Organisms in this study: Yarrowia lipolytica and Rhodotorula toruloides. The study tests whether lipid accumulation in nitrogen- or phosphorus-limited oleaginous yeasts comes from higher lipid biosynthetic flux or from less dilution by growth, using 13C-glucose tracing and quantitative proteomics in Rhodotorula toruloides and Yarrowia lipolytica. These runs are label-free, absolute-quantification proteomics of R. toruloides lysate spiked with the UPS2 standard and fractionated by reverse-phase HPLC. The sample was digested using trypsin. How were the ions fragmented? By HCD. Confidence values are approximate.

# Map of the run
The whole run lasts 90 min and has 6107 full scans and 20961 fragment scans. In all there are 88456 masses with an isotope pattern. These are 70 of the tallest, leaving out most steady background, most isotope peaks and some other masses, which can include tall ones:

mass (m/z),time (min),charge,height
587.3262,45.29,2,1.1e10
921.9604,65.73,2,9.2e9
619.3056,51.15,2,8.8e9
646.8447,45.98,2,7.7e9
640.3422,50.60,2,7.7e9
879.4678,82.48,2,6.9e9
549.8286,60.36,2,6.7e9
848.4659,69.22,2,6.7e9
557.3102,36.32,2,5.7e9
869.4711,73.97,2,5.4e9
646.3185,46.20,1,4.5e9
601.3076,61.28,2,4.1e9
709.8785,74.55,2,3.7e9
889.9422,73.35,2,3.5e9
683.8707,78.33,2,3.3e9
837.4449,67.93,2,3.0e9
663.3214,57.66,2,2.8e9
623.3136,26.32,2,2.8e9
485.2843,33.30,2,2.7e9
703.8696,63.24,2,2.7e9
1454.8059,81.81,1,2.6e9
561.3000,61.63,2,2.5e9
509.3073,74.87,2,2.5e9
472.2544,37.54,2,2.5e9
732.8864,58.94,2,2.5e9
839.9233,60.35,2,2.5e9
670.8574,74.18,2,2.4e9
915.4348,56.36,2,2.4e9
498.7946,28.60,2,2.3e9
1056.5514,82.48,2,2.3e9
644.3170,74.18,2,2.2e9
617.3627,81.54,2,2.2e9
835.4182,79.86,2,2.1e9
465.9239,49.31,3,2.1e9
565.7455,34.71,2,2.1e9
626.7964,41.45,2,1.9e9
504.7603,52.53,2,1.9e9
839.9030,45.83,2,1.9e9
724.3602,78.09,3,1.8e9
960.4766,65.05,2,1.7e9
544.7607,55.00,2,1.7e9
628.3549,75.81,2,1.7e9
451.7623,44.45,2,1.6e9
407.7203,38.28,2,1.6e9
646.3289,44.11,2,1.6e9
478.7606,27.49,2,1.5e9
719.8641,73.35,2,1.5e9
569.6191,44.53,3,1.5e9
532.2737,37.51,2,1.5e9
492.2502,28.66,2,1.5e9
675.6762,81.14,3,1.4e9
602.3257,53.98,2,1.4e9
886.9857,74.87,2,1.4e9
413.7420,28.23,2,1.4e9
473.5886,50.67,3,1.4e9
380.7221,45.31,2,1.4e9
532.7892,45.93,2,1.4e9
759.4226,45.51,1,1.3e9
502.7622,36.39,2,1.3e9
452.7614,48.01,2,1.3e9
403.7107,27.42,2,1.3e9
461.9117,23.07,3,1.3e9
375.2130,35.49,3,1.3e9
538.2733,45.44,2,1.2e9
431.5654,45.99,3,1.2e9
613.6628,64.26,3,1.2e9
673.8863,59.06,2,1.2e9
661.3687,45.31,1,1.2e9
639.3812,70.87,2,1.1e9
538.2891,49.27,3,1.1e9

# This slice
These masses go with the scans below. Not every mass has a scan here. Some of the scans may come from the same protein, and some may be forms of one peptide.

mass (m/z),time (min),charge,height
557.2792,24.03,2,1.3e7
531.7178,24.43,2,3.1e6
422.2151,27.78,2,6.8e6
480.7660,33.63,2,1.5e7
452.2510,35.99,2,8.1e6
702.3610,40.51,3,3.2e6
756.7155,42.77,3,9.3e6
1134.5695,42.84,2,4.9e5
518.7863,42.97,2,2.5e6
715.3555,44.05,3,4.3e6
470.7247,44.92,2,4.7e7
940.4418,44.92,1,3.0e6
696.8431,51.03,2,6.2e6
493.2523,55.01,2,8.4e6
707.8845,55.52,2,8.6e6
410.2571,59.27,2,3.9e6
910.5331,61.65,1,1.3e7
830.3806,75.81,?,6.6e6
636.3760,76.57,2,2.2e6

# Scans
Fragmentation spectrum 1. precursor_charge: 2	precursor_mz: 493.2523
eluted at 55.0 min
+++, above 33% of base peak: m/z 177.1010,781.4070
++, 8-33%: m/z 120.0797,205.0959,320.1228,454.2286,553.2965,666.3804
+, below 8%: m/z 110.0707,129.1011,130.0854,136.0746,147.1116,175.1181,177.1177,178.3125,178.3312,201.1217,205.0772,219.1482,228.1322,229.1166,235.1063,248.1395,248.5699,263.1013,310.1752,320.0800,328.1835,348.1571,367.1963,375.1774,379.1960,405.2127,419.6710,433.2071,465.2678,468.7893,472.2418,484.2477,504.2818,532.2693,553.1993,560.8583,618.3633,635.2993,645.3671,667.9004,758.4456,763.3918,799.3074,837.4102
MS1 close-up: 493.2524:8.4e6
Possible sequences:
  GFDLVSGYK	secure
From: Alternative oxidase (RHTO0S_09e04192g, A0A061B4L4)
Fragment matches:
ion	m/z
y7	781.4070
a2	177.1010
y5	553.2965
Imm-F	120.0797
y6	666.3804
y4	454.2286
b3	320.1228
b2	205.0959
y3	367.1963
Imm-Y	136.0746
prec-18(2+)	484.2477
y1	147.1116
internal FD	263.1013
b4	433.2071
y2	310.1752
y7-18	763.3918
internal DL-28	201.1217
a4	405.2127
y1-18	129.1011
y1-17	130.0854
internal DL	229.1166
internal FD-28	235.1063
b5	532.2693
a5	504.2818
internal DLV	328.1835

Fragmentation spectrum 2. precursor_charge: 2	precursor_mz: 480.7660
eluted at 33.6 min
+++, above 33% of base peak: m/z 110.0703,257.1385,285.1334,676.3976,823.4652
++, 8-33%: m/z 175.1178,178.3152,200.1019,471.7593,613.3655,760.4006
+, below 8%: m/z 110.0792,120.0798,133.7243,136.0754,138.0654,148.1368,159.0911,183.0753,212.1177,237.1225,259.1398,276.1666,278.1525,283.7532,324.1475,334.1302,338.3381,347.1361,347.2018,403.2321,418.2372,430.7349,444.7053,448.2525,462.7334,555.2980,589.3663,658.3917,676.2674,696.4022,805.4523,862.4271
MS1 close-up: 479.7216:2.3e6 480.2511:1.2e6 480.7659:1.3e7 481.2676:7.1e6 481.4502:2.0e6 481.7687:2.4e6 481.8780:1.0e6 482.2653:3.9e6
Possible sequences:
  HFSTVLTR	secure
From: histone deacetylase (Rt10032_c08g3413, A0A511KHQ3)
Fragment matches:
ion	m/z
y6	676.3976
y7	823.4652
Imm-H	110.0703
b2	285.1334
a2	257.1385
prec-18(2+)	471.7593
y1	175.1178
Imm-F	120.0798
y5	589.3663
y7-18	805.4523
y6-18	658.3917
y7-18(2+)	403.2321
y2-17	259.1398
y2	276.1666

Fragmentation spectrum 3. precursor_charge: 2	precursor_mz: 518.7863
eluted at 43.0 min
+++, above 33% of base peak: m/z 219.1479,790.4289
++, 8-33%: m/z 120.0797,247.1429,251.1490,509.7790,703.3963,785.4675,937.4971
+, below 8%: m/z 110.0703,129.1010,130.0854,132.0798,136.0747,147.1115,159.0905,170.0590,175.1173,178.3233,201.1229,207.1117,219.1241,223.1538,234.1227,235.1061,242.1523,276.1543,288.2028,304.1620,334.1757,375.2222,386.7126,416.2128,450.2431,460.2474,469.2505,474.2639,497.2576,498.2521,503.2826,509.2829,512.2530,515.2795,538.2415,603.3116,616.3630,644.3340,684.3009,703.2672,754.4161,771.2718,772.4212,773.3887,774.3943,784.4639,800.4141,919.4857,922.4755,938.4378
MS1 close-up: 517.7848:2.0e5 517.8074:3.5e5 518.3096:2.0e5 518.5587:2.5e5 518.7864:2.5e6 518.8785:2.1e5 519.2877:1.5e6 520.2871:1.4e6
Possible sequences:
  VFSSLQVEK	secure
From: FGENESH: predicted gene_3.98 protein (FGENESH: predicted gene_3.98, A0A0K3CF28)
Fragment matches:
ion	m/z
y7	790.4289
a2	219.1479
y8	937.4971
Imm-F	120.0797
b2	247.1429
y6	703.3963
prec-18(2+)	509.7790
y8-18	919.4857
y5	616.3630
y8-18(2+)	460.2474
y1	147.1115
y3	375.2222
y7-18	772.4212
internal FS	235.1061
y4	503.2826
y2	276.1543
b3	334.1757
y8(2+)	469.2505
internal FS-28	207.1117
b6-18	644.3340
y1-18	129.1010
y7-18(2+)	386.7126
y1-17	130.0854
internal SSLQ	416.2128
internal SL	201.1229

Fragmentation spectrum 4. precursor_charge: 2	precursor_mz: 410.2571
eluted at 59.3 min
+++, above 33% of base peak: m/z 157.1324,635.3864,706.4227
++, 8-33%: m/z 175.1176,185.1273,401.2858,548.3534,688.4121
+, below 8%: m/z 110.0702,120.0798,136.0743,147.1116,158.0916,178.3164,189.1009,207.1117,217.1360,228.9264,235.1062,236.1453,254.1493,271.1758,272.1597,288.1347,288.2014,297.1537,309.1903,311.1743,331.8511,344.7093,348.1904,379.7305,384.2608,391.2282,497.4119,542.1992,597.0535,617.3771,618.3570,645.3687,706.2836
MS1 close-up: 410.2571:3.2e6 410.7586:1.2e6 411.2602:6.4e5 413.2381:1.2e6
Possible sequences:
  LASFILR	secure
From: Tetrapyrrole biosynthesis, uroporphyrinogen III synthase (AAT19DRAFT_10515, A0A2S9ZYZ0)
Fragment matches:
ion	m/z
y5	635.3864
y6	706.4227
a2	157.1324
b2	185.1273
y3	401.2858
y4	548.3534
y1	175.1176
y6-18	688.4121
y2	288.2014
internal SF-28	207.1117
y2-17	271.1758
internal SF	235.1062
internal SFI	348.1904
Imm-F	120.0798
y6-18(2+)	344.7093
y5-18(2+)	309.1903
y5-18	617.3771
b3	272.1597
y3-17	384.2608
y1-17	158.0916
b3-18	254.1493
y5-17	618.3570

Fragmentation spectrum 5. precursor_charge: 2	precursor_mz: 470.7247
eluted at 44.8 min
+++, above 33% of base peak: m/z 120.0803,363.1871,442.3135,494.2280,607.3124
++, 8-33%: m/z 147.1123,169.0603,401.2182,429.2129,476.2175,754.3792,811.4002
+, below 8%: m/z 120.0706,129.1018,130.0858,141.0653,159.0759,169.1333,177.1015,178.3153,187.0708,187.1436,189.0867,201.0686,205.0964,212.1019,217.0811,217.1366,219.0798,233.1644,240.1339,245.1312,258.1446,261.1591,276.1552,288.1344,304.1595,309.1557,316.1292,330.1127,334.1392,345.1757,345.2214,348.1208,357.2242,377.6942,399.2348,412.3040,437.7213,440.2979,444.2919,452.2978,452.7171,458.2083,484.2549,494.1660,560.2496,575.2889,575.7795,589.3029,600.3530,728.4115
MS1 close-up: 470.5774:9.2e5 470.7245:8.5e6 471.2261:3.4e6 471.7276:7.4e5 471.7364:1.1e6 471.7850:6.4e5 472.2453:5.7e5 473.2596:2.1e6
Possible sequences:
  EGFLMSEK	secure
From: Alternative oxidase (RHTO0S_09e04192g, A0A061B4L4)
Fragment matches:
ion	m/z
y4	494.2280
y3	363.1871
y5	607.3124
Imm-F	120.0803
b4-18	429.2129
y1	147.1123
y6	754.3792
b2-18	169.0603
y4-18	476.2175
y7	811.4002
y2	276.1552
b3-18	316.1292
y1-18	129.1018
y2-18	258.1446
internal FL-28	233.1644
y1-17	130.0858
b2	187.0708
y6(2+)	377.6942
y5(2+)	304.1595
internal FL	261.1591
b3	334.1392
internal MSE-18	330.1127
y3-18	345.1757
internal SE-28	189.0867
y5-18	589.3029
internal LM-28	217.1366
internal GF-28	177.1015
a2	159.0759
internal SE	217.0811
b5-18	560.2496
internal MSE	348.1208
internal LM	245.1312
internal MS	219.0798
internal MS-18	201.0686
internal GF	205.0964

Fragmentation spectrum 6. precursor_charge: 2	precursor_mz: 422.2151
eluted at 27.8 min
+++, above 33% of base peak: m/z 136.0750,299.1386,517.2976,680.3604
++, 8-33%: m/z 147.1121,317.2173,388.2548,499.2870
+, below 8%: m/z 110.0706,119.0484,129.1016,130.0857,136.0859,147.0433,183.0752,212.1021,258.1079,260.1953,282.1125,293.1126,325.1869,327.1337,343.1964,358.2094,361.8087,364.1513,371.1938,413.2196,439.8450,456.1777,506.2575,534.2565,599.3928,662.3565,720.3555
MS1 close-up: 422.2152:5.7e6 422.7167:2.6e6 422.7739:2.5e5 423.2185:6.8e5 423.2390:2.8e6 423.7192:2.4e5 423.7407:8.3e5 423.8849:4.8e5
Possible sequences:
  YYEAGLK	secure
From: protein O-GlcNAc transferase (FGENESH: predicted gene_9.446, A0A0K3CHU9)
Fragment matches:
ion	m/z
Imm-Y	136.0750
y6	680.3604
y5	517.2976
a2	299.1386
y4	388.2548
y5-18	499.2870
y1	147.1121
y3	317.2173
y1-18	129.1016
b2	327.1337
internal EAG	258.1079
y1-17	130.0857
y2	260.1953
internal YE	293.1126
internal EAGL	371.1938
internal YEA	364.1513
y6-18	662.3565
b3	456.1777

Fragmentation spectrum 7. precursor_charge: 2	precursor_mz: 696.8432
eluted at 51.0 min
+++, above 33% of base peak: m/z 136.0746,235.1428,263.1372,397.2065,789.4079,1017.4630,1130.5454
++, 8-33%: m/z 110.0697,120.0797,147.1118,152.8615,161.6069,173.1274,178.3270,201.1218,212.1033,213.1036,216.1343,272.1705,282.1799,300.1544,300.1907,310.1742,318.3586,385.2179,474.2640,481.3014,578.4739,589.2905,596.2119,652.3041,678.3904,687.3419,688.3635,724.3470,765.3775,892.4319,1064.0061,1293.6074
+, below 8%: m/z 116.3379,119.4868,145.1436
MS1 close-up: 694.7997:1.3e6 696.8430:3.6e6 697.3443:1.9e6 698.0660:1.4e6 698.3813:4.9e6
Possible sequences:
  VYIC[+125.0477]TVDAQQK	secure
From: BY PROTMAP: gi|472584693|gb|EMS22279.1| transmembrane receptor [Rhodosporidium toruloides NP11] gi|647399200|emb|CDR43741.1| RHTO0S08e05138g1_1 [Rhodosporidium toruloides] (FGENESH: predicted gene_5.464, A0A0K3CDR3)
Fragment matches:
ion	m/z
y8	1017.4630
y9	1130.5454
b2	263.1372
a2	235.1428
Imm-Y	136.0746
y7	789.4079
y6	688.3635
y5	589.2905
internal TV	201.1218
internal TV-28	173.1274
y4	474.2640
y10	1293.6074
y1	147.1118
y3-18	385.2179

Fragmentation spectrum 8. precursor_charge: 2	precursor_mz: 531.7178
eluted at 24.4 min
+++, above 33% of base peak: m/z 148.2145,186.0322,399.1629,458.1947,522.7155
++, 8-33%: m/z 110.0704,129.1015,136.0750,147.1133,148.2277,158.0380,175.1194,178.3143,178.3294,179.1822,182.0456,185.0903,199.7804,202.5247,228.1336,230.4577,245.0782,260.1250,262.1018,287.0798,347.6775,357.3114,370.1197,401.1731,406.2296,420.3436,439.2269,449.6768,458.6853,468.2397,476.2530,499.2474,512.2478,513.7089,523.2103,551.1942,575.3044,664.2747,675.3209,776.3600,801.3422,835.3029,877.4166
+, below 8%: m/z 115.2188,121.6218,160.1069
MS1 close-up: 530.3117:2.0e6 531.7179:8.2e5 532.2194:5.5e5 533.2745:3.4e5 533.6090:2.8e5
Possible sequences: unidentified

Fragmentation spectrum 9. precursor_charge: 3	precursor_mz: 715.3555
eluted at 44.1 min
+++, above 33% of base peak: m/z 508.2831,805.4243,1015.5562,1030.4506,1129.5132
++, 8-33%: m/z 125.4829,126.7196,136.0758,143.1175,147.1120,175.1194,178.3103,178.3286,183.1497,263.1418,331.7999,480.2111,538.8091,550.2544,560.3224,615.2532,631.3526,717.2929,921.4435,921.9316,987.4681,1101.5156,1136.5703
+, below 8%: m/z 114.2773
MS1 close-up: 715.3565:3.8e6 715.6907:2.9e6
Possible sequences:
  EASEREEGAAVPISSAGGLSAR	probable
From: protein O-GlcNAc transferase (FGENESH: predicted gene_9.446, A0A0K3CHU9)
Fragment matches:
ion	m/z
y11	1015.5562
b11	1129.5132
b10	1030.4506
y11(2+)	508.2831
y9	805.4243
y7	631.3526
b9(2+)	480.2111
y6	560.3224
y1	175.1194

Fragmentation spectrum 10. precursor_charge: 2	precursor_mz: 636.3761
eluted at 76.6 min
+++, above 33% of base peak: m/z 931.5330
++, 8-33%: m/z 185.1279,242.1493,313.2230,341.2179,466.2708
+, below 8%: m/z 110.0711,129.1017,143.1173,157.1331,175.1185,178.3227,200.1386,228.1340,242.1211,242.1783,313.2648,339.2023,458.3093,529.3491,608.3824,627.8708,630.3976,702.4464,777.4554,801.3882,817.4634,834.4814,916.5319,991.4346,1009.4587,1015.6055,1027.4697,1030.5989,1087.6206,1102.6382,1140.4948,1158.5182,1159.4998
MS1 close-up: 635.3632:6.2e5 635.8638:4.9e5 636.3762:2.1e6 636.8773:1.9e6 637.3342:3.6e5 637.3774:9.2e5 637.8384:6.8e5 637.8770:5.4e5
Possible sequences:
  IAGVPGFTAGILR	secure
From: Alternative oxidase (RHTO0S_09e04192g, A0A061B4L4)
Fragment matches:
ion	m/z
y9	931.5330
a4	313.2230
b3	242.1493
y9(2+)	466.2708
b4	341.2179
b2	185.1279
y11	1087.6206
y8	834.4814
a2	157.1331
internal AGV	228.1340
y6	630.3976
y1	175.1185
y4	458.3093
y10	1030.5989
y7	777.4554
y5	529.3491

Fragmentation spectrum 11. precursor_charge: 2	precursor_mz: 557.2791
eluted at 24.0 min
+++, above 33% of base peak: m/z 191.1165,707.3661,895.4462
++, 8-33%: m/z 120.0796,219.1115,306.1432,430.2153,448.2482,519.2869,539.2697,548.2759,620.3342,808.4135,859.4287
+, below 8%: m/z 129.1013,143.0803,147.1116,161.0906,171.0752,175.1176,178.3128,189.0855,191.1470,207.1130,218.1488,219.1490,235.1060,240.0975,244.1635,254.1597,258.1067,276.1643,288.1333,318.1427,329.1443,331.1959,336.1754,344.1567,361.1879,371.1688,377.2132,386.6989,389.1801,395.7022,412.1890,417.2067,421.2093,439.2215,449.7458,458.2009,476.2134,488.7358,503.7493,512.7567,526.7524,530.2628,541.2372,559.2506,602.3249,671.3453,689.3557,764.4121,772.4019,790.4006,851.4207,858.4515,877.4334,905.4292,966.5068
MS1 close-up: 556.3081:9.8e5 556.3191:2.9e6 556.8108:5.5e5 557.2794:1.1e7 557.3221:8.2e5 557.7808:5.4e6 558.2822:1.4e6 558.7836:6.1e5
Possible sequences:
  AFSTSTAATTR	secure
From: Uncharacterized protein (FGENESH: predicted gene_9.223, A0A0K3CP98)
Fragment matches:
ion	m/z
y9	895.4462
a2	191.1165
y7	707.3661
y8	808.4135
b2	219.1115
y6	620.3342
Imm-F	120.0796
y5	519.2869
y4	448.2482
b3	306.1432
prec-18(2+)	548.2759
b4-18	389.1801
y3	377.2132
y9-18	877.4334
y9-18(2+)	439.2215
b3-18	288.1333
internal ST	189.0855
internal ST-18	171.0752
y10-18(2+)	512.7567
b5-18	476.2134
y1	175.1176
y2	276.1643
internal ST-28	161.0906
internal FS	235.1060
y8-18	790.4006
internal AA	143.0803
y7-18	689.3557
y6-18	602.3249
y8-18(2+)	395.7022
internal FS-28	207.1130

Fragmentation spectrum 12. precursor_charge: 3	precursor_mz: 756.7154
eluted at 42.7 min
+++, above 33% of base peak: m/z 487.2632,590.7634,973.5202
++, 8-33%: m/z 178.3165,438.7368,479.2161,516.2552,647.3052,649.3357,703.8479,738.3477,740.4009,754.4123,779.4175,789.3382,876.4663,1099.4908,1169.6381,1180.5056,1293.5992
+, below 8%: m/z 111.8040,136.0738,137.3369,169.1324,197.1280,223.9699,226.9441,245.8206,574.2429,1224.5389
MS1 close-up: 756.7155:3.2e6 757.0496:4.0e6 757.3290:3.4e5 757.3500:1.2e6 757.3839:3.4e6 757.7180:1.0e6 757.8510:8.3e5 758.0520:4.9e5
Possible sequences:
  ASTQADSQPAAAPVPPPVVHDGR	probable
From: Uncharacterized protein (FGENESH: predicted gene_9.223, A0A0K3CP98)
Fragment matches:
ion	m/z
y9(2+)	487.2632
y9	973.5202
y11	1169.6381
y8(2+)	438.7368
y8	876.4663
y7	779.4175
y15(2+)	740.4009
b8	789.3382
b12	1099.4908
b6	574.2429
internal PV-28	169.1324
internal PV	197.1280

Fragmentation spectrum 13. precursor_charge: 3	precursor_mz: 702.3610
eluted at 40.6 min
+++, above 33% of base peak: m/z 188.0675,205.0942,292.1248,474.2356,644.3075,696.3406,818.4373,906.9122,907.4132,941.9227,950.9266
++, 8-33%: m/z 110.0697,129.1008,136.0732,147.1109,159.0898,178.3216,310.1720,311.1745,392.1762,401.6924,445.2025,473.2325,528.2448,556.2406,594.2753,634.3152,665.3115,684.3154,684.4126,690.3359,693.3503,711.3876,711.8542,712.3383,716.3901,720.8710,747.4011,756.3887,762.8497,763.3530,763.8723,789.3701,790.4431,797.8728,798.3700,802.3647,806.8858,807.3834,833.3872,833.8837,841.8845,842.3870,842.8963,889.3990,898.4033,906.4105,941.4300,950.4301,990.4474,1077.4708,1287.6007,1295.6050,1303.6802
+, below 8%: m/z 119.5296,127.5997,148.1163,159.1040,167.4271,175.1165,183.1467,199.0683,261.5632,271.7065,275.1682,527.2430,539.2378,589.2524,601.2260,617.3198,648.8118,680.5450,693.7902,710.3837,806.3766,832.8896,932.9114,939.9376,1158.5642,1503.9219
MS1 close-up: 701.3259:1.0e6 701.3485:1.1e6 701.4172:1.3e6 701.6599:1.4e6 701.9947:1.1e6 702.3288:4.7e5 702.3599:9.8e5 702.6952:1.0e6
Possible sequences:
  RTYVNLAPISTSHATSSGSR	probable
From: BY PROTMAP: gi|342318981|gb|EGU10933.1| Organic hydroperoxide resistance protein [Rhodotorula glutinis ATCC 204091] (FGENESH: predicted gene_14.202, A0A0K3CU87)
Fragment matches:
ion	m/z
b7	818.4373
prec-18(3+)	696.3406
y13(2+)	644.3075
y13	1287.6007
y7	665.3115
b5	634.3152
y6	594.2753
y8	802.3647
y9	889.3990
y11	1077.4708
b6	747.4011
b13(2+)	720.8710
Imm-Y	136.0732
b14(2+)	756.3887
Imm-H	110.0697
a7	790.4431
y8(2+)	401.6924
y10	990.4474
b12	1303.6802
y9(2+)	445.2025
y11(2+)	539.2378
y1	175.1165

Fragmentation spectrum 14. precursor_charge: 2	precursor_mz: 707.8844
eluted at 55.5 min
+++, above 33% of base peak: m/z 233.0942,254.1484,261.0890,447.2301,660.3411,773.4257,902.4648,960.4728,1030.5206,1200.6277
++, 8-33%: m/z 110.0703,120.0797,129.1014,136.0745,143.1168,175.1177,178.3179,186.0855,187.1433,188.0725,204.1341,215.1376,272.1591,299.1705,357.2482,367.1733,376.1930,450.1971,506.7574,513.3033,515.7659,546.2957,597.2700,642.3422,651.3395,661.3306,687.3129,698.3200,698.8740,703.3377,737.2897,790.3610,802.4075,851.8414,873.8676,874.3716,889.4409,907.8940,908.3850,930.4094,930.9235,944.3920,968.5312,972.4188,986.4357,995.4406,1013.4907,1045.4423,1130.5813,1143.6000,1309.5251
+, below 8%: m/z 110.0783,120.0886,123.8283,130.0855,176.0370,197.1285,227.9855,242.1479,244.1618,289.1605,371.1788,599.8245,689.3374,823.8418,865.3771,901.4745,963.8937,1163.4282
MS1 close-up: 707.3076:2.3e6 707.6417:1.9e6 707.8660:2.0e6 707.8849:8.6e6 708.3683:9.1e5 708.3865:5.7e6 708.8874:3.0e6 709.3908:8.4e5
Possible sequences:
  LTGLQELNVASNR	secure
From: Proteophosphoglycan ppg4 (FGENESH: predicted gene_9.323, A0A0K3CPK0)
Fragment matches:
ion	m/z
y9	1030.5206
y8	902.4648
y11	1200.6277
y7	773.4257
y6	660.3411
y4	447.2301
b3-18	254.1484
b2	215.1376
y3	376.1930
y5	546.2957
b3	272.1591
a2	187.1433
prec-18(2+)	698.8740
y12(2+)	651.3395
y9-17	1013.4907
b5	513.3033
b6	642.3422
b9	968.5312
y1	175.1177
y10	1143.6000
y9(2+)	515.7659
y9-18(2+)	506.7574
internal GLQ	299.1705
b2-18	197.1285
a3	244.1618
internal LQ	242.1479
y2	289.1605

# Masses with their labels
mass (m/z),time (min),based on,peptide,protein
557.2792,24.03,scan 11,AFSTSTAATTR,Uncharacterized protein (A0A0K3CP98)
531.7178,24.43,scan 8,not assigned,-
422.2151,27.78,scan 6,YYEAGLK,protein O-GlcNAc transferase (A0A0K3CHU9)
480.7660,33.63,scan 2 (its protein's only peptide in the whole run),HFSTVLTR,histone deacetylase (A0A511KHQ3) (rests on one peptide)
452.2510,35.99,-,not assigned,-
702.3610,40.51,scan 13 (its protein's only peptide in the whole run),RTYVNLAPISTSHATSSGSR,BY PROTMAP: gi|342318981|gb|EGU10933.1| Organic hydroperoxide resistance protein [Rhodotorula glutinis ATCC 204091] (A0A0K3CU87) (rests on one peptide)
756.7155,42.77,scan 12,ASTQADSQPAAAPVPPPVVHDGR,Uncharacterized protein (A0A0K3CP98)
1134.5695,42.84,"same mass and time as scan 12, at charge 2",ASTQADSQPAAAPVPPPVVHDGR,Uncharacterized protein (A0A0K3CP98)
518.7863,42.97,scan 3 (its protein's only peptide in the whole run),VFSSLQVEK,FGENESH: predicted gene_3.98 protein (A0A0K3CF28) (rests on one peptide)
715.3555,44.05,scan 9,EASEREEGAAVPISSAGGLSAR,protein O-GlcNAc transferase (A0A0K3CHU9)
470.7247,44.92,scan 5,EGFLMSEK,Alternative oxidase (A0A061B4L4)
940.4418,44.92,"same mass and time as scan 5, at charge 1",EGFLMSEK,Alternative oxidase (A0A061B4L4)
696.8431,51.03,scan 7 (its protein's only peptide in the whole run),VYIC[+125.0477]TVDAQQK,BY PROTMAP: gi|472584693|gb|EMS22279.1| transmembrane receptor [Rhodosporidium toruloides NP11] gi|647399200|emb|CDR43741.1| RHTO0S08e05138g1_1 [Rhodosporidium toruloides] (A0A0K3CDR3) (rests on one peptide)
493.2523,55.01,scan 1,GFDLVSGYK,Alternative oxidase (A0A061B4L4)
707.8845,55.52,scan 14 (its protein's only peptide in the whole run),LTGLQELNVASNR,Proteophosphoglycan ppg4 (A0A0K3CPK0) (rests on one peptide)
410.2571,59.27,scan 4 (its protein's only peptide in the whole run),LASFILR,"Tetrapyrrole biosynthesis, uroporphyrinogen III synthase (A0A2S9ZYZ0) (rests on one peptide)"
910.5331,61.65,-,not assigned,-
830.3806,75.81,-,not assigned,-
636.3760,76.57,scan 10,IAGVPGFTAGILR,Alternative oxidase (A0A061B4L4)

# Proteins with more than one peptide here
- Scans 1, 5 and 10: 3 peptides of Alternative oxidase (RHTO0S_09e04192g, A0A061B4L4). These scans cover residues 131-139, 166-173 and 185-197 of its 396 residues.
- Scans 6 and 9: 2 peptides of protein O-GlcNAc transferase (FGENESH: predicted gene_9.446, A0A0K3CHU9). These scans cover residues 229-250 and 1196-1202 of its 2015 residues.
- Scans 11 and 12: 2 peptides of Uncharacterized protein (FGENESH: predicted gene_9.223, A0A0K3CP98). These scans cover residues 165-175 and 1045-1067 of its 1291 residues.